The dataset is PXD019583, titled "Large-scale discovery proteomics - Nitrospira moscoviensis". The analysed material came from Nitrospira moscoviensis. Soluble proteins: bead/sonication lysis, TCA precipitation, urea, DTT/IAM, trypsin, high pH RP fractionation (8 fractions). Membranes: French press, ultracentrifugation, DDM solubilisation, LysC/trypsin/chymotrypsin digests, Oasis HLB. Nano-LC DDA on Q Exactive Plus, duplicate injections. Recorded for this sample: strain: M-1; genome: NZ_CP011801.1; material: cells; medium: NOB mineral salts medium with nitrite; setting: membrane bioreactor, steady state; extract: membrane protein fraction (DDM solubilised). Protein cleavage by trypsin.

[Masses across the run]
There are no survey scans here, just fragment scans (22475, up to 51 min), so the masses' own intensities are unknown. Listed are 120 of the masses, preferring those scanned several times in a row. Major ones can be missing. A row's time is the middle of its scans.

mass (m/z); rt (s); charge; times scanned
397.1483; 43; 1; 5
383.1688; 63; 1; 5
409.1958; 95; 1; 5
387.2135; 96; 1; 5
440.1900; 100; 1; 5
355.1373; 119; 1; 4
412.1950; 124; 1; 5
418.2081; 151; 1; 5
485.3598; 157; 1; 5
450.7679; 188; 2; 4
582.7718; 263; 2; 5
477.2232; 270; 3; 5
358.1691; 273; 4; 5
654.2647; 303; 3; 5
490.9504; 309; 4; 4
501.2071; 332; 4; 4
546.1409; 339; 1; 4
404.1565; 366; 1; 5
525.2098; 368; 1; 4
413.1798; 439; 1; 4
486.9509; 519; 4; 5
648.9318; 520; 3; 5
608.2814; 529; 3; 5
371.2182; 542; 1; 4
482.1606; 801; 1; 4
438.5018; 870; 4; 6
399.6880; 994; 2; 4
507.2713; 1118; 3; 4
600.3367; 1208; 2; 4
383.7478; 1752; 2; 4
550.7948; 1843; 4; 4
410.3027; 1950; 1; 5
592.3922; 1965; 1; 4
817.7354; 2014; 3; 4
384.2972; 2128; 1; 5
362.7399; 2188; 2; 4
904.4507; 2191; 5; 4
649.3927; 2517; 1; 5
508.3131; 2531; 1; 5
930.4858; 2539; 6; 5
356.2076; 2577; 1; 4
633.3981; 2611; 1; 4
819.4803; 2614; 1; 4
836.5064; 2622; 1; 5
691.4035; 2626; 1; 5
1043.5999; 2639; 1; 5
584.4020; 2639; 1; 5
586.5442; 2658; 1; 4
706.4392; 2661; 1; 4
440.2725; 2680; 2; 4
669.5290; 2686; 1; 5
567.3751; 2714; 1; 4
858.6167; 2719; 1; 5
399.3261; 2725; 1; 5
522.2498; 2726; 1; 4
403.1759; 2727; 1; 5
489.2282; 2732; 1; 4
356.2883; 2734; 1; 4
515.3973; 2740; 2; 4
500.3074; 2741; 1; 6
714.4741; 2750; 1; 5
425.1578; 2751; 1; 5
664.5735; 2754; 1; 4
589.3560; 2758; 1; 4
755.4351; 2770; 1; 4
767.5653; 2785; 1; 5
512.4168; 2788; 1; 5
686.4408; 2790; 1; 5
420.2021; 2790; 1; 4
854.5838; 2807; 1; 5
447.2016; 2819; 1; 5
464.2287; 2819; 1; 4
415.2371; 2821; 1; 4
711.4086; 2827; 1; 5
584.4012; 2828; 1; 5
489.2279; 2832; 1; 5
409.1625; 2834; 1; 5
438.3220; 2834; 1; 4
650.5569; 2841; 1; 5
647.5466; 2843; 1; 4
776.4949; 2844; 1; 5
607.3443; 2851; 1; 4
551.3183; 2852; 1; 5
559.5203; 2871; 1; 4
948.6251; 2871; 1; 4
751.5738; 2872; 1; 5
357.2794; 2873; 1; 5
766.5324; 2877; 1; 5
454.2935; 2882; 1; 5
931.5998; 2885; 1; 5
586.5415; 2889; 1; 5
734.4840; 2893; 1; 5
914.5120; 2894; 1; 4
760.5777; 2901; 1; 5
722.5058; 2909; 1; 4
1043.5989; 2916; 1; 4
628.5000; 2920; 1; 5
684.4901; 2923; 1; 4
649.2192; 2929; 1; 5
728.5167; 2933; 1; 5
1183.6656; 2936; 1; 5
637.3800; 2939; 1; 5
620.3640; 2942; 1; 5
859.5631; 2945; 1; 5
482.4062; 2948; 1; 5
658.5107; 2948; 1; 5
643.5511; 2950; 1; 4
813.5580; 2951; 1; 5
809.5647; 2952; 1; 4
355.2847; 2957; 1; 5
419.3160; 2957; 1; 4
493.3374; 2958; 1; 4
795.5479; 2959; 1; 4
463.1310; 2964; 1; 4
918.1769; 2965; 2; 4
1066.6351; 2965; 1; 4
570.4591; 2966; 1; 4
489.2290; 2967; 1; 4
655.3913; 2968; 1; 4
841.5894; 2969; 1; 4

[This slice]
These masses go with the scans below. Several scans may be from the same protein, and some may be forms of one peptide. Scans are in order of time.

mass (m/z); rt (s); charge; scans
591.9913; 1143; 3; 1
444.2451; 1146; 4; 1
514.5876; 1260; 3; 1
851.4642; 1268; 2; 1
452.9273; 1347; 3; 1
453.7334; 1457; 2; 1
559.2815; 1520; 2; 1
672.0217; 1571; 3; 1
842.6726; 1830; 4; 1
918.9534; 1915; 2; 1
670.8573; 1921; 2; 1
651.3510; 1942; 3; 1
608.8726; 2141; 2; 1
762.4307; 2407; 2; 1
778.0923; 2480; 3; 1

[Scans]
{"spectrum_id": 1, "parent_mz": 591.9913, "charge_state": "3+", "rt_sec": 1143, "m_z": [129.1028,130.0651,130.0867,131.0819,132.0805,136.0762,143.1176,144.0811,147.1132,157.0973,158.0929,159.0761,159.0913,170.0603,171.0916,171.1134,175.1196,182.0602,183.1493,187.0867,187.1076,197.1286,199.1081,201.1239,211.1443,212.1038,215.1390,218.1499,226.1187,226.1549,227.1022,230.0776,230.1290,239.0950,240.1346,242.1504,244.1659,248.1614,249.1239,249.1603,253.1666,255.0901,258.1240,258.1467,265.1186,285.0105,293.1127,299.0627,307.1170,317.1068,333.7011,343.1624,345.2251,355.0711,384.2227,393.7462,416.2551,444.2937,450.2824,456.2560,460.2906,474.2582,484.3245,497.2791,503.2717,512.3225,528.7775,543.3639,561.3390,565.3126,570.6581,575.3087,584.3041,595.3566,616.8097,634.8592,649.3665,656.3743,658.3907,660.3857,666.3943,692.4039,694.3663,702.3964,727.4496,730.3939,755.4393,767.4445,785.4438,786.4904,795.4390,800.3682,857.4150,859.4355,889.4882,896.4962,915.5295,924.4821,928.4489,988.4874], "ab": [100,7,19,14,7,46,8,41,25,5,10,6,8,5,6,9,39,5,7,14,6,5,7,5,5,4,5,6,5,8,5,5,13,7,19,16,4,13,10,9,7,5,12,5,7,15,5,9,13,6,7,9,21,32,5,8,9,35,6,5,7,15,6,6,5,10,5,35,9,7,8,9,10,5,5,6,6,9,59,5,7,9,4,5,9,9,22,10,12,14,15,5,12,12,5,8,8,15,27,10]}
Possible sequences:
  IRELM(ox)AEEKDVVGLR: confident
From: Iron-sulfur cluster insertion protein ErpA 2 (erpA, A0A0K2GHP6)
Peaks accounted for:
y1-NH3 158.09
y1 175.12
b2-NH3 253.17
y3 345.23
y7++ 393.75
y4 444.29
a4 484.32
b4 512.32
y5 543.36
precursor-CH4SO+++ 570.66
b5-CH4SO 595.36
y6 658.39
b6-CH4SO 666.39
a6 702.40
b6 730.39
y7 786.49
b7-CH4SO 795.44
b7 859.44
y8 915.53
b8-CH4SO 924.48
b8 988.49

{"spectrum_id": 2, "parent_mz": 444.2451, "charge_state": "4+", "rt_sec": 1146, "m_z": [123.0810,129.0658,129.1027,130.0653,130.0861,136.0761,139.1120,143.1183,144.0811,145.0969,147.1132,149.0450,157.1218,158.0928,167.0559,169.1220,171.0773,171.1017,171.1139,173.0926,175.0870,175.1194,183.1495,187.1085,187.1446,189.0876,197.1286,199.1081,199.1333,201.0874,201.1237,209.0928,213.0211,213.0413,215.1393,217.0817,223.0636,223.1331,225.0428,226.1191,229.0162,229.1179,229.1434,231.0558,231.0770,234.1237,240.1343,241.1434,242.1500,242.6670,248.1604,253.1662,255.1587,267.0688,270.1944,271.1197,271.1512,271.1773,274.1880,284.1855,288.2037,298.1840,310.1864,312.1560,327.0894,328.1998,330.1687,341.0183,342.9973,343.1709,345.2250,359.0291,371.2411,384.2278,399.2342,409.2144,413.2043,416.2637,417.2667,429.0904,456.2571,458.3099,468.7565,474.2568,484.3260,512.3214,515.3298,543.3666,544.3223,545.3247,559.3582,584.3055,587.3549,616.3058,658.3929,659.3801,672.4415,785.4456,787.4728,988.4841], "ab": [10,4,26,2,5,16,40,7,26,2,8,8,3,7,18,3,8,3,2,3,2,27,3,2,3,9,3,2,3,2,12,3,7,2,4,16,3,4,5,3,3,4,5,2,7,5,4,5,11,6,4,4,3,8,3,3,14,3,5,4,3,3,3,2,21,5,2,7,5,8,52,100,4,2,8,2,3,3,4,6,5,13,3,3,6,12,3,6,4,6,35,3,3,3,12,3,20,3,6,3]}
Same neutral mass as scan 1, at another charge and at about the same time. The peaks in common include scan 1's b4, b8, y1, y3, y5 and y6.
Possible sequences:
  IRELM(ox)AEEKDVVGLR: confident
From: Iron-sulfur cluster insertion protein ErpA 2 (erpA, A0A0K2GHP6)
Peaks accounted for:
y1-NH3 158.09
y1 175.12
b2-NH3 253.17
b2 270.19
y2-NH3 271.18
y2 288.20
y3-NH3 328.20
y3 345.23
a3 371.24
b3 399.23
a4 484.33
b4 512.32
y5 543.37
b10++ 616.31
y6 658.39
b8 988.48

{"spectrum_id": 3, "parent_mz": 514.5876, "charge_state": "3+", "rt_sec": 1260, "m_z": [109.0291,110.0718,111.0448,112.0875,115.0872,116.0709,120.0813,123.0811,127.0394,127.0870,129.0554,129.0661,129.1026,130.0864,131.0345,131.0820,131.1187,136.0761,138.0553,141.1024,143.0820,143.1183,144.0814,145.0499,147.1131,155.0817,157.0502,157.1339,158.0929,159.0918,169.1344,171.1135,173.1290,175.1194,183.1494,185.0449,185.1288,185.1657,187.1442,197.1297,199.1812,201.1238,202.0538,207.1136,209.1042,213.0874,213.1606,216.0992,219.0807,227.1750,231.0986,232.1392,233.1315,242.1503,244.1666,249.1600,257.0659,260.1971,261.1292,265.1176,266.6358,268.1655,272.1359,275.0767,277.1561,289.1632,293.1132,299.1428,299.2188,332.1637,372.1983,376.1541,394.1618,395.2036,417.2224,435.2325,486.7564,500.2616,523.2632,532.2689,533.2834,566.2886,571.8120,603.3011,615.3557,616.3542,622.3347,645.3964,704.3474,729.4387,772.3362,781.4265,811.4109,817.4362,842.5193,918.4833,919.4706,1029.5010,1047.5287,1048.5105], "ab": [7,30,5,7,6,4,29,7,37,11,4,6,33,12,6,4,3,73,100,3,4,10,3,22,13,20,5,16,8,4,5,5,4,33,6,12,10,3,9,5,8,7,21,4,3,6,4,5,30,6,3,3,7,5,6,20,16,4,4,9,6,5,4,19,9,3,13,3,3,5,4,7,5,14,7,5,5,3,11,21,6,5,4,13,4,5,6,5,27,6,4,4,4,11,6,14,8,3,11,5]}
Possible sequences:
  AM(ox)LYETLTAHGYR: confident
From: Response regulatory domain-containing protein (NITMOv2_3912, A0A0K2GH57)
Peaks accounted for:
imm H 110.07
imm R-NH3 112.09
imm Y 136.08
b2-CH4SO 155.08
y1-NH3 158.09
y1 175.12
b2 219.08
y4++ 266.64
b3-CH4SO 268.17
b3 332.16
YET-H2O internal 376.15
YET internal 394.16
y3 395.20
y4 532.27
y5 603.30
y6 704.35
y7 817.44
y8 918.48
y9-H2O 1029.50
y9 1047.53

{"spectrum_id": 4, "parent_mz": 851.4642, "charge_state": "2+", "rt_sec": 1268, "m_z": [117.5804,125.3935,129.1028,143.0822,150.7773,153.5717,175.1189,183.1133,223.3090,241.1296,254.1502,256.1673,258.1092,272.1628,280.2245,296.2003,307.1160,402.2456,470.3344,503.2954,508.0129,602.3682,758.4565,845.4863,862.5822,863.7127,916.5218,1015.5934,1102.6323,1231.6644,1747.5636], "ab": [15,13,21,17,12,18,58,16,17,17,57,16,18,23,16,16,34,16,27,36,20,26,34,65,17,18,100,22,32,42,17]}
Possible sequences:
  LSAAQESVASGVVTVQR: confident
From: Uncharacterized protein (NITMOv2_2498, A0A0K2GD89)
Peaks accounted for:
AA internal 143.08
y1 175.12
b2-H2O 183.11
b3-H2O 254.15
GVV internal 256.17
QE internal 258.11
b3 272.16
y3 402.25
y4 503.30
y5 602.37
y7 758.46
y8 845.49
y9 916.52
y10 1015.59
y11 1102.63
y12 1231.66

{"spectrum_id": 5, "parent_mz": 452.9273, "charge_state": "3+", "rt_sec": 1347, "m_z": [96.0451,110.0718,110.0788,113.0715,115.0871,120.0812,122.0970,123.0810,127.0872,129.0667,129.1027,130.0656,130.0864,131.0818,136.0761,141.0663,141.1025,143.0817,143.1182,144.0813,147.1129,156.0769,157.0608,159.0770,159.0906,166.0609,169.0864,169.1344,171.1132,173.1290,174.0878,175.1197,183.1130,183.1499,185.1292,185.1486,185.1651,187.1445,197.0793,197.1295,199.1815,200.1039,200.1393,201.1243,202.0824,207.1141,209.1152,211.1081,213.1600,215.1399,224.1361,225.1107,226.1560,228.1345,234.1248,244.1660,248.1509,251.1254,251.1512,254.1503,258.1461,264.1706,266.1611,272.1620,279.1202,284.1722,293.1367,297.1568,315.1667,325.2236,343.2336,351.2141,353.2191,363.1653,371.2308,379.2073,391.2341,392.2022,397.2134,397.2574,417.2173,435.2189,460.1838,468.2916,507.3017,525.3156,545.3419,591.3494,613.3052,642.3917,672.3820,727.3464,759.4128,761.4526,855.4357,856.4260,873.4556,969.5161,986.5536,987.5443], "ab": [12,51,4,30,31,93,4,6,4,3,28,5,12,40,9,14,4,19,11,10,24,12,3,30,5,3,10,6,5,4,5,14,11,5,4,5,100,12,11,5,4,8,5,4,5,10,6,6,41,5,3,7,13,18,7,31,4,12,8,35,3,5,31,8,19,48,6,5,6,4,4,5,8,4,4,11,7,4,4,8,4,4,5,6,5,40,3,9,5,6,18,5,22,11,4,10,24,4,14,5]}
Possible sequences:
  GTLVLNSFGAIHK: confident
From: TIGR00266 family protein (NITMOv2_4561, A0A0K2GJ25)
Peaks accounted for:
imm H 110.07
imm F 120.08
GA internal 129.07
y1-H2O 129.10
y1-NH3 130.09
a2 131.08
b2-H2O 141.07
y1 147.11
b2 159.08
NS-CO internal 174.09
AI internal 185.13
LV-CO internal 185.17
TL-CO internal 187.14
TL-H2O internal 197.13
LN-CO internal 200.14
NS internal 202.08
LV internal 213.16
TL internal 215.14
LN internal 228.13
a3 244.17
IH internal 251.15
b3-H2O 254.15
y2-H2O 266.16
b3 272.16
y2 284.17
LNS-H2O internal 297.16
LNS internal 315.17
a4 343.23
b4-H2O 353.22
SFGA internal 363.17
b4 371.23
GAIH internal 379.21
y3 397.26
y4 468.29
y5 525.32
y6 672.38
y7 759.41
y8-H2O 855.44
y8-NH3 856.43
y8 873.46
y9-NH3 969.52
y9 986.55
Likely also present: AAGLSLFPK (2+, m/z 452.27): b2 143.08, b3 200.10, y3 391.23, y5 591.35, y7 761.45

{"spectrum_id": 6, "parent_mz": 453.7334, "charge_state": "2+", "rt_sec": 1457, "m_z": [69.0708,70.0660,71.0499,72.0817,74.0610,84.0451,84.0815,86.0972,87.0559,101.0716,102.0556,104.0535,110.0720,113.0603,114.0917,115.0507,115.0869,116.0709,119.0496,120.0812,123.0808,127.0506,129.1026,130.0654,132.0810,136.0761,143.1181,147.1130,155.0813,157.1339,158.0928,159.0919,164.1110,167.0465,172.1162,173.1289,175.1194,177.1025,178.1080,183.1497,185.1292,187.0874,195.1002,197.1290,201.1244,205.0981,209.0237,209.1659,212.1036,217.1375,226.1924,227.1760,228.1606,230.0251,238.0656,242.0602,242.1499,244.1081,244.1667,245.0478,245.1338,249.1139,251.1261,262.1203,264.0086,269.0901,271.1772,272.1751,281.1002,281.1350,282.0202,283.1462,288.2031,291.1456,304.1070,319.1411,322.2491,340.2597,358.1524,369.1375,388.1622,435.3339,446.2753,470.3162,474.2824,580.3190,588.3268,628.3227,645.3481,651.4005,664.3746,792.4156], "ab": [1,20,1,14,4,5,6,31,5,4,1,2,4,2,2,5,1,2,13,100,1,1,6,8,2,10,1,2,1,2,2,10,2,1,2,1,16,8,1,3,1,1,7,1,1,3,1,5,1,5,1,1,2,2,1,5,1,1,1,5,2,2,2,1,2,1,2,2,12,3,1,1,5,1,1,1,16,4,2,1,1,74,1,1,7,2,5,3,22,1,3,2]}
Possible sequences:
  GGFGNWIR: confident
From: TIGR00266 family protein (NITMOv2_4561, A0A0K2GJ25)
Peaks accounted for:
imm L/I 86.10
a2 87.06
b2 115.05
imm F 120.08
y1-NH3 158.09
imm W 159.09
y1 175.12
GF-CO internal 177.10
GF-CO internal isotope 178.11
GF internal 205.10
b3-H2O 244.11
b3 262.12
y2-NH3 271.18
y2 288.20
a4 291.15
b4 319.14
GNW internal 358.15
y3 474.28
y4 588.33
y5-NH3 628.32
y5 645.35
y6 792.42

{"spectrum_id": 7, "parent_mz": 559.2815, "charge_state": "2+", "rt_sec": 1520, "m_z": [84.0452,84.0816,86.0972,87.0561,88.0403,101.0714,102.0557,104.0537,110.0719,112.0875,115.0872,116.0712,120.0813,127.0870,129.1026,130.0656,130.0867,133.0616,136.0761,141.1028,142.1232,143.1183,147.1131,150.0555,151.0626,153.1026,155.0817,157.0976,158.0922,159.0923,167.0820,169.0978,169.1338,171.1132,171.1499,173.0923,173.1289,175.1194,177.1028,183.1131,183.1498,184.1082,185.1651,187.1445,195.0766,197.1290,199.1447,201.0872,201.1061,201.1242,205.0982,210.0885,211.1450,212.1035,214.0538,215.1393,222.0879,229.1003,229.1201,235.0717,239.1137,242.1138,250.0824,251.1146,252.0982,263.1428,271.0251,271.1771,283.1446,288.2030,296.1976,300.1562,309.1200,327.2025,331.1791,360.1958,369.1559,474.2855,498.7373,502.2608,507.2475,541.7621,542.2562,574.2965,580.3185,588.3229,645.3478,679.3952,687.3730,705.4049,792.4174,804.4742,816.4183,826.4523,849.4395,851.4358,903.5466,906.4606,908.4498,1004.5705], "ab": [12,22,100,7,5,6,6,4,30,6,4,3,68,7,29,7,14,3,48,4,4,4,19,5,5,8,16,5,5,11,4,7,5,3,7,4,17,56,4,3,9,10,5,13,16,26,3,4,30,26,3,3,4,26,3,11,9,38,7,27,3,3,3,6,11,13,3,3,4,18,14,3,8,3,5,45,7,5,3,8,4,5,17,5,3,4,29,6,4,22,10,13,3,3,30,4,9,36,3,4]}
Against scan 6, this peptide measures about 211.10 Da heavier. Shared peaks include that scan's y1, y2, y3, y4, y5 and y6.
Possible sequences:
  NPGGFGNWIR: confident
From: TIGR00266 family protein (NITMOv2_4561, A0A0K2GJ25)
Peaks accounted for:
imm L/I 86.10
a1 87.06
imm R-NH3 112.09
imm F 120.08
y1-NH3 158.09
imm W 159.09
y1 175.12
a2 184.11
b2-NH3 195.08
b2 212.10
b3-H2O 251.11
b3-NH3 252.10
y2-NH3 271.18
y2 288.20
b4-NH3 309.12
y3 474.29
y9++ 502.26
y4 588.32
y5 645.35
y6 792.42
y7 849.44
y8 906.46

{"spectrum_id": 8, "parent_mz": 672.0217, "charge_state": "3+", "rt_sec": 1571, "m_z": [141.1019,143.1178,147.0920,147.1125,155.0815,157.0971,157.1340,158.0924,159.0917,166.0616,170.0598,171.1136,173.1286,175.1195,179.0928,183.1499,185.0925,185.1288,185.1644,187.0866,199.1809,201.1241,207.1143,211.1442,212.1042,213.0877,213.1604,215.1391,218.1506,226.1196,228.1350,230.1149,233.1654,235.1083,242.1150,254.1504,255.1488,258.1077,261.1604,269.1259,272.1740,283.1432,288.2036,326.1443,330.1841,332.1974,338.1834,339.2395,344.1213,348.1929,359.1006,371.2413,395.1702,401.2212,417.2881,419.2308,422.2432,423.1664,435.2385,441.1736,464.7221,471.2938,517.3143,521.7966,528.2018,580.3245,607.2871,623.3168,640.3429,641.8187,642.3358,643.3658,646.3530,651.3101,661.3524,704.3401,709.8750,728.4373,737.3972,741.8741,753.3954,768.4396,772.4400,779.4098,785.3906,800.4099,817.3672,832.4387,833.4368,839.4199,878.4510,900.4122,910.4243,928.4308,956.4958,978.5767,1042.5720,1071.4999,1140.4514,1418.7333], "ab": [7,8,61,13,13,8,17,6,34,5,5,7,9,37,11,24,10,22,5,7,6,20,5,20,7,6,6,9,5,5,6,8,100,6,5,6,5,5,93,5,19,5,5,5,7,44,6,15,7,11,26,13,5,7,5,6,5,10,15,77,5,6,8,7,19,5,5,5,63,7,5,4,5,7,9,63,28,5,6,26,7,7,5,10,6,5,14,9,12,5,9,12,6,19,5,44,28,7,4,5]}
Possible sequences:
  FLALSPGGGGDPLKPGDM(ox)IR: confident
From: Putative ABC transporter, periplasmic binding component, ATP-dependent toluene efflux transporter (yrbD, A0A0K2G8H8)
Peaks accounted for:
y1-NH3 158.09
y1 175.12
PGG internal 212.10
a2 233.17
SPG internal 242.12
b2 261.16
PGGG internal 269.13
y2 288.20
PGGGG internal 326.14
b3 332.20
PLK internal 339.24
y3-CH4SO 371.24
y3 435.24
PGGGGD internal 441.17
y5 607.29
y6-CH4SO 640.34
y6 704.34
y15-CH4SO++ 709.88
y15++ 741.87
y16-CH4SO++ 753.40
y7-CH4SO 768.44
y16++ 785.39
y7 832.44
y9-CH4SO 978.58
y9 1042.57
y15-CH4SO 1418.73

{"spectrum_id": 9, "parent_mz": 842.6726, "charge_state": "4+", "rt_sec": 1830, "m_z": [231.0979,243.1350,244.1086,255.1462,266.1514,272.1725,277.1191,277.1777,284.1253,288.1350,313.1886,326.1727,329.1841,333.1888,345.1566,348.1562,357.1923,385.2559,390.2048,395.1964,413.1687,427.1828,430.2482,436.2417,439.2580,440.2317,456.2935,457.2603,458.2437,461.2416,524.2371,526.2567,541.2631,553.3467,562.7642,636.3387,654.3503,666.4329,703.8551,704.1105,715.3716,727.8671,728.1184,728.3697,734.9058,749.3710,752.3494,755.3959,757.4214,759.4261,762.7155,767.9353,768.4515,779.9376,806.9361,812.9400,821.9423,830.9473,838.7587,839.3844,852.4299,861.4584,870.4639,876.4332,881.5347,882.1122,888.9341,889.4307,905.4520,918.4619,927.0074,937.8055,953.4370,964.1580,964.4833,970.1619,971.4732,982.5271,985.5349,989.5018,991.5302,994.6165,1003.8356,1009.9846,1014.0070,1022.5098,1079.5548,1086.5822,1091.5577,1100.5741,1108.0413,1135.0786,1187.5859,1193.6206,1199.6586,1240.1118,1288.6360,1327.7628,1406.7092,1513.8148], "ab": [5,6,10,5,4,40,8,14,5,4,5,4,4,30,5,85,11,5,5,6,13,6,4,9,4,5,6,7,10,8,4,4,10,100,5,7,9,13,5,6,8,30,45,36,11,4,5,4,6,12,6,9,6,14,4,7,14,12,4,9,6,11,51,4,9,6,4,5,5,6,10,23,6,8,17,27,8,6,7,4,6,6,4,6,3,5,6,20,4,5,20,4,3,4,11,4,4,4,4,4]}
Possible sequences:
  LGWTPPAEEVEISSSQ(deam)ADNLRVDRPLGDTGR via the M+1 peak: tentative
  LGWTPPAEEVEISSSQADNLRVDRPLGDTGR via the M+2 peak: tentative
  LGWTPPAEEVEISSSQADN(deam)LRVDRPLGDTGR via the M+1 peak: doubtful
A deamidated peptide is hard to tell from a heavier isotope of the unmodified one.
From: HEAT repeat domain-containing protein (NITMOv2_4500, A0A0K2GJ22)
Fragments explained for the leading candidate:
y3 333.19
b3 357.19
a4 430.25
y8++ 436.24
b4-H2O 440.23
b4 458.24
y7 715.37
y13++ 734.91
b8 852.43
y24+++ 882.11
y19-H2O++ 1014.01
y20++ 1079.55
y21-H2O++ 1135.08
y22++ 1193.62
b23-NH3++ 1240.11
y26++ 1406.71

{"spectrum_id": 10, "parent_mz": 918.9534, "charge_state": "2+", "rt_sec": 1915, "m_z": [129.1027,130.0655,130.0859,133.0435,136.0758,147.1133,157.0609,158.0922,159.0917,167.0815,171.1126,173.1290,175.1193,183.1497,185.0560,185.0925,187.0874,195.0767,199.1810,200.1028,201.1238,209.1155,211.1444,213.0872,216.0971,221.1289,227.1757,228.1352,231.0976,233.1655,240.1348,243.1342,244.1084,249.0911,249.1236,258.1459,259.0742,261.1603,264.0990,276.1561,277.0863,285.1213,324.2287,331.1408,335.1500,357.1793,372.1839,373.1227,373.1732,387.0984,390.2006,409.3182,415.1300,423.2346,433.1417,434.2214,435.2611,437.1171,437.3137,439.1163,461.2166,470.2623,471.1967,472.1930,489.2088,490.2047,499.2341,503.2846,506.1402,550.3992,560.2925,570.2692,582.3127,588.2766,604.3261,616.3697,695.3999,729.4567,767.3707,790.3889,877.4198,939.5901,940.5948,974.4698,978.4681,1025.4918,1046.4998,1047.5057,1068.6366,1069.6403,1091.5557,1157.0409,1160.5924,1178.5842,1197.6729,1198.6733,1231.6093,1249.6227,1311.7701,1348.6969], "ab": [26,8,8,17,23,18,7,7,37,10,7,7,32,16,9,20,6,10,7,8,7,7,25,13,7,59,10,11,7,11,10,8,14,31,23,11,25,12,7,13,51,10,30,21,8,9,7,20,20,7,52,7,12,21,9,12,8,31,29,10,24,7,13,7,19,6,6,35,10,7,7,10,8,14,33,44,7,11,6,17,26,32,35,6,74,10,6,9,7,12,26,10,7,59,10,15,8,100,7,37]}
Possible sequences:
  ASSGWVASITSGEGLVC(cam)R: confident
From: TIGR00266 family protein (NITMOv2_4561, A0A0K2GJ25)
Peaks accounted for:
imm C(cam) 133.04
y1-NH3 158.09
imm W 159.09
y1 175.12
VAS-H2O internal 240.13
VAS internal 258.15
b4-H2O 285.12
SGW internal 331.14
y2 335.15
GEGL internal 357.18
y3 434.22
a5 461.22
b5-H2O 471.20
b5 489.21
b6-H2O 570.27
b6 588.28
y5 604.33
y7 790.39
y8 877.42
y9 978.47
b11 1047.51
y10 1091.56
y11 1178.58
y12-H2O 1231.61
y12 1249.62
y13 1348.70

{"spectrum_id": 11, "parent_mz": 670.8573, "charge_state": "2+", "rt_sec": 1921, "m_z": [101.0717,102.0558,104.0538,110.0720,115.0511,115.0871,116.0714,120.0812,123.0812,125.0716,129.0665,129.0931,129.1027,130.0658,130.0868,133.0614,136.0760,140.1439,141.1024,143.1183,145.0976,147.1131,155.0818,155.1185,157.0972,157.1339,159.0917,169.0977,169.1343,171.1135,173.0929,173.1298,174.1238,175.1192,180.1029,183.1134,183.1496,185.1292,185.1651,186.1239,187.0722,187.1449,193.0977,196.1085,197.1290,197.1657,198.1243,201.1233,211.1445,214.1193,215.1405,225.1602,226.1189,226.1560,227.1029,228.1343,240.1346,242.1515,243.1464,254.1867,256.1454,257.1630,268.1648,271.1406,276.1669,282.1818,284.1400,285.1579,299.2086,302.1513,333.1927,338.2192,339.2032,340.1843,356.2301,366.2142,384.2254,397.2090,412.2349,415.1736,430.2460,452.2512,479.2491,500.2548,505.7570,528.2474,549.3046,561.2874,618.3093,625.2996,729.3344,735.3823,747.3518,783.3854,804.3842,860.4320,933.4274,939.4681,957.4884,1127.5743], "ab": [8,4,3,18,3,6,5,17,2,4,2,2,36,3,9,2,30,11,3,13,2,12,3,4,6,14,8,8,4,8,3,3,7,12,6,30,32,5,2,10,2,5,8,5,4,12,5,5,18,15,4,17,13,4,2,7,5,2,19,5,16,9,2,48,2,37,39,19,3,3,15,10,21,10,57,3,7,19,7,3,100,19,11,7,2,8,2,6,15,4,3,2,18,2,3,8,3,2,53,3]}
Possible sequences:
  GGVGLPIEGMPWK: confident
From: Putative Cytochrome c (NITMOv2_0739, A0A0K2G8B3)
Peaks accounted for:
imm E 102.06
imm M 104.05
b2 115.05
y1-H2O 129.10
y1-NH3 130.09
y1 147.11
imm W 159.09
a3 186.12
b3-H2O 196.11
b3 214.12
a4 243.15
GLP internal 268.16
b4 271.14
y2 333.19
a5 356.23
b5-H2O 366.21
b5 384.23
PIEG internal 397.21
y3-H2O 412.23
y3 430.25
y8++ 479.25
PIEGM internal 528.25
y4 561.29
y5 618.31
PIEGMP internal 625.30
y6-H2O 729.33
y6 747.35
y7 860.43
y8 957.49

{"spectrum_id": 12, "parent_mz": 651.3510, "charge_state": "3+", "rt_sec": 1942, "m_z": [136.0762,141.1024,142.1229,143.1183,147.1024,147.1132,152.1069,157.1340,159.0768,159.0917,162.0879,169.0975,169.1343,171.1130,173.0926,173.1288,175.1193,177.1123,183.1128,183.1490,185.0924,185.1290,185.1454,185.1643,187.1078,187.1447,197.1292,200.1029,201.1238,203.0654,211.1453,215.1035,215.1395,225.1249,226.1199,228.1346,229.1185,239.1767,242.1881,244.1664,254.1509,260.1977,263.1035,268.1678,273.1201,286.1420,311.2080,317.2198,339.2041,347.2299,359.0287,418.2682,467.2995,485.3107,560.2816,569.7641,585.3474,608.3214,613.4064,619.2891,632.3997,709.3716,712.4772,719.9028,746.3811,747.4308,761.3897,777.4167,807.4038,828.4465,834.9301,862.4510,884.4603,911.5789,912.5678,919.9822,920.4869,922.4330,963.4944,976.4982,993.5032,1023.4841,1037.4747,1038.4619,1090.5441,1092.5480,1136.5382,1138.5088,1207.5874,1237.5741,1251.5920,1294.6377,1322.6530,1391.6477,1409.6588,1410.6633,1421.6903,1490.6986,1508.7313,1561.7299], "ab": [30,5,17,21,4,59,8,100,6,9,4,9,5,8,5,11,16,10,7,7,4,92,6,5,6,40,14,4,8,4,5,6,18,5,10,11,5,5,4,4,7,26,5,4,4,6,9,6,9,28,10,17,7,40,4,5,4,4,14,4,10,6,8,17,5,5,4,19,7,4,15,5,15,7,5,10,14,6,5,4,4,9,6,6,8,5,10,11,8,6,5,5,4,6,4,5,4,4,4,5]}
Possible sequences:
  LAVDN(deam)GTRLYTDTIASIK: confident
From: Putative ABC transporter, periplasmic binding component, ATP-dependent toluene efflux transporter (yrbD, A0A0K2G8H8)
Peaks accounted for:
imm Y 136.08
AV-CO internal 143.12
y1 147.11
a2 157.13
GT internal 159.08
AV internal 171.11
b2 185.13
VD-CO internal 187.11
TI-CO internal 187.14
TI-H2O internal 197.13
y4-NH3++ 201.12
VD internal 215.10
TI internal 215.14
y2-H2O 242.19
y2 260.20
AVD internal 286.14
y3 347.23
y4 418.27
y6 632.40
y13++ 719.90
y7 747.43
y14++ 777.42
y15++ 834.93
y16++ 884.46
y17++ 919.98
y17++ isotope 920.49
b13 1421.69

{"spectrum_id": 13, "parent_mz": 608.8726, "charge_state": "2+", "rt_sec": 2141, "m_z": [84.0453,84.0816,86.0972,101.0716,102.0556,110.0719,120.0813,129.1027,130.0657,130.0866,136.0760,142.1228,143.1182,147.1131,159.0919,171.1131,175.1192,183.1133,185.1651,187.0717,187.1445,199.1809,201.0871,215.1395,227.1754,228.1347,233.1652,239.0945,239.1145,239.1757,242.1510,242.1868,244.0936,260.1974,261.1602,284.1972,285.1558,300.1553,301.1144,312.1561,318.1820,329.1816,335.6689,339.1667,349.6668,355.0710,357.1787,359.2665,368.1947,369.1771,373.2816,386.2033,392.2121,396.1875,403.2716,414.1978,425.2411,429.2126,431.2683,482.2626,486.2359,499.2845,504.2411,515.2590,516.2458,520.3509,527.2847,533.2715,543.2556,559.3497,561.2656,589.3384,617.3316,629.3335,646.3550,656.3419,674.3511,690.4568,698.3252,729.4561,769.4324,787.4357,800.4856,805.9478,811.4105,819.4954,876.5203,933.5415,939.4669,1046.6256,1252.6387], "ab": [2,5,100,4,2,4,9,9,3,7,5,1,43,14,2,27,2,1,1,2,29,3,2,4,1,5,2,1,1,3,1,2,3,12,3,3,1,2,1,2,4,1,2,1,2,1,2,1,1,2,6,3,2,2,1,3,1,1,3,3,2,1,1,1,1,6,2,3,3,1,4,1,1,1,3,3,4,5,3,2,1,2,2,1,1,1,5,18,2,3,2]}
Possible sequences:
  GLLGGEGLFILK: confident
From: TIGR00266 family protein (NITMOv2_4561, A0A0K2GJ25)
Peaks accounted for:
imm E-H2O 84.05
imm K-NH3 84.08
imm L/I 86.10
imm E 102.06
imm F 120.08
y1-H2O 129.10
y1-NH3 130.09
a2 143.12
y1 147.11
b2 171.11
GE internal 187.07
LL-CO internal 199.18
LL internal 227.18
LGG internal 228.13
LF-CO internal 233.17
y2-H2O 242.19
GGE internal 244.09
y2 260.20
LF internal 261.16
b3 284.20
EGL internal 300.16
GGEG internal 301.11
GLF internal 318.18
LGGE internal 357.18
y3 373.28
GLFI internal 431.27
a6 499.28
y4 520.35
b6 527.28
y6 690.46
y7 819.50
y8 876.52
y9 933.54
y10 1046.63

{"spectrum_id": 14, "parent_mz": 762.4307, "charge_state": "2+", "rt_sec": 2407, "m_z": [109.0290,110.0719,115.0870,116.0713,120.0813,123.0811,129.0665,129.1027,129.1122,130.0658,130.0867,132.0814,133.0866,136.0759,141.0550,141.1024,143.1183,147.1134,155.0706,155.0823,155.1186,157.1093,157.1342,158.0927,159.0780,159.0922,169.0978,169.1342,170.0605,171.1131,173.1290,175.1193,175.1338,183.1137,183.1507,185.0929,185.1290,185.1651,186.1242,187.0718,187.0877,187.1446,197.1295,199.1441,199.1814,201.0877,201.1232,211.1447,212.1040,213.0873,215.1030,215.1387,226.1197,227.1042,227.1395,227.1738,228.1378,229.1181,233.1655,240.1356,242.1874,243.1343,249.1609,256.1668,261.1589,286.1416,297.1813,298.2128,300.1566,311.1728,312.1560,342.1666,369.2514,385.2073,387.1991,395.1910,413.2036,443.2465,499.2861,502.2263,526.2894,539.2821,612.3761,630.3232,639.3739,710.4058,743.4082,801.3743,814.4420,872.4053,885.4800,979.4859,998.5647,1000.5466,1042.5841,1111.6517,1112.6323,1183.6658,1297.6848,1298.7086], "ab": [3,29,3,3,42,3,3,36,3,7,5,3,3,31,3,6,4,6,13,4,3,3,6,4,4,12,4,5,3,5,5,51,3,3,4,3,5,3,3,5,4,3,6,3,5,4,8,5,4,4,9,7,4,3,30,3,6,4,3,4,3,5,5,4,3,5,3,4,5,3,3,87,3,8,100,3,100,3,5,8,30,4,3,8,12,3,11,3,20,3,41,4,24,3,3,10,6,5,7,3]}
Possible sequences:
  (fo)-VVDALIAALKDPDR: fairly confident
From: HEAT repeat domain-containing protein (NITMOv2_4500, A0A0K2GJ22)
Peaks accounted for:
imm R 129.11
y1-H2O 157.11
AL-CO internal 157.13
y1-NH3 158.09
DA-CO internal 159.08
y1 175.12
DP-CO internal 185.09
AL internal 185.13
DA internal 187.07
a2 199.14
LI-CO internal 199.18
DP internal 213.09
VD internal 215.10
b2 227.14
LI internal 227.17
LK internal 242.19
IAA internal 256.17
VDA internal 286.14
ALI internal 298.21
DAL internal 300.16
b3 342.17
ALIA internal 369.25
a4 385.21
y3 387.20
b4-H2O 395.19
b4 413.20
y8++ 443.25
y4 502.23
b5 526.29
y5 630.32
b6 639.37
b7 710.41
y6 743.41
y7 814.44
y8 885.48
y9 998.56
y10 1111.65

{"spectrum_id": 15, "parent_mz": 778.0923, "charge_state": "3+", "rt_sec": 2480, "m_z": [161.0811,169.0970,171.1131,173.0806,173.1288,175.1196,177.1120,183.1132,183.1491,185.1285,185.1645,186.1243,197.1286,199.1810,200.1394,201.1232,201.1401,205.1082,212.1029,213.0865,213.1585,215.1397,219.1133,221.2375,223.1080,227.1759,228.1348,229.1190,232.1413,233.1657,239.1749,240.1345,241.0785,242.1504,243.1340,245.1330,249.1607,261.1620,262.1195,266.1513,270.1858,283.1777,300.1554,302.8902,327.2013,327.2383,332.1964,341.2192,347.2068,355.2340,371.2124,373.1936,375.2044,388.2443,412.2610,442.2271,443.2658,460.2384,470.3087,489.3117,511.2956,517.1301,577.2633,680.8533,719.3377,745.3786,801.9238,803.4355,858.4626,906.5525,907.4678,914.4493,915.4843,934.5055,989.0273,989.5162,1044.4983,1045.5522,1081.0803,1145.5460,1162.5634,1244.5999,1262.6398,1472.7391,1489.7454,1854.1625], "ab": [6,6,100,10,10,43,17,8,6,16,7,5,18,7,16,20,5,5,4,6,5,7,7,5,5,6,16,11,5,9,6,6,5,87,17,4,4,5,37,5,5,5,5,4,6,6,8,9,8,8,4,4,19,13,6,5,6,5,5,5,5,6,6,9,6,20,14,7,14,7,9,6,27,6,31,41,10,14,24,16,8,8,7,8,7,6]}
Possible sequences:
  AVALFNLIEVVTFSYFEGRR via the M+1 peak: confident
From: Uncharacterized protein (NITMOv2_0666, A0A0K2G911)
Peaks accounted for:
b2 171.11
VT-CO internal 173.13
y1 175.12
VT-H2O internal 183.11
AL internal 185.13
LI-CO internal 199.18
NL-CO internal 200.14
VT internal 201.12
NL-CO internal isotope 201.14
IE-CO internal 215.14
LI internal 227.18
NL internal 228.13
EV internal 229.12
LF-CO internal 233.17
b3 242.15
IE internal 243.13
LF internal 261.16
FN internal 262.12
a4 327.24
ALF internal 332.20
NLI internal 341.22
b4 355.23
y3-NH3 371.21
LFN internal 375.20
y3 388.24
y11++ 680.85
y12++ 745.38
y13++ 801.92
y14++ 858.46
y7 914.45
y15++ 915.48
y16++ 989.03
y8-NH3 1044.50
y17++ 1045.55
y18++ 1081.08
y9-NH3 1145.55
y9 1162.56
y10-NH3 1244.60
y12 1489.75

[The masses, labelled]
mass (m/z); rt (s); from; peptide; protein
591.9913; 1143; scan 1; IRELM(ox)AEEKDVVGLR; erpA
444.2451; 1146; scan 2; IRELM(ox)AEEKDVVGLR; erpA
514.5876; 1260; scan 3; AM(ox)LYETLTAHGYR; Response regulatory domain-containing protein (A0A0K2GH57)
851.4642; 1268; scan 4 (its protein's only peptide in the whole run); LSAAQESVASGVVTVQR; Uncharacterized protein (A0A0K2GD89) (rests on one peptide)
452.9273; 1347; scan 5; GTLVLNSFGAIHK; TIGR00266 family protein (A0A0K2GJ25)
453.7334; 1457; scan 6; GGFGNWIR; TIGR00266 family protein (A0A0K2GJ25)
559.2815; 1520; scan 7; NPGGFGNWIR; TIGR00266 family protein (A0A0K2GJ25)
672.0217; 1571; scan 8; FLALSPGGGGDPLKPGDM(ox)IR; yrbD
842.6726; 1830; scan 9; LGWTPPAEEVEISSSQ(deam)ADNLRVDRPLGDTGR via the M+1 peak (uncertain); HEAT repeat domain-containing protein (A0A0K2GJ22)
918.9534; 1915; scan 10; ASSGWVASITSGEGLVC(cam)R; TIGR00266 family protein (A0A0K2GJ25)
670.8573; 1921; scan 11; GGVGLPIEGMPWK; Putative Cytochrome c (A0A0K2G8B3)
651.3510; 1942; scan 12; LAVDN(deam)GTRLYTDTIASIK; yrbD
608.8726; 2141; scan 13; GLLGGEGLFILK; TIGR00266 family protein (A0A0K2GJ25)
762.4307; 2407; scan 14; (fo)-VVDALIAALKDPDR; HEAT repeat domain-containing protein (A0A0K2GJ22)
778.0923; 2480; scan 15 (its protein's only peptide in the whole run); AVALFNLIEVVTFSYFEGRR via the M+1 peak; Uncharacterized protein (A0A0K2G911) (rests on one peptide)

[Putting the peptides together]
- Scans 5, 6, 7, 10 and 13: 5 peptides of TIGR00266 family protein (NITMOv2_4561, A0A0K2GJ25). These scans cover residues 123-134, 139-151, 181-198 and 211-220 of its 227 residues.
- Scans 8 and 12: 2 peptides of Putative ABC transporter, periplasmic binding component, ATP-dependent toluene efflux transporter (yrbD, A0A0K2G8H8). These scans cover residues 81-98 and 107-126 of its 147 residues.
- Scans 9 and 14: 2 peptides of HEAT repeat domain-containing protein (NITMOv2_4500, A0A0K2GJ22). These scans cover residues 230-243 and 413-443 of its 454 residues.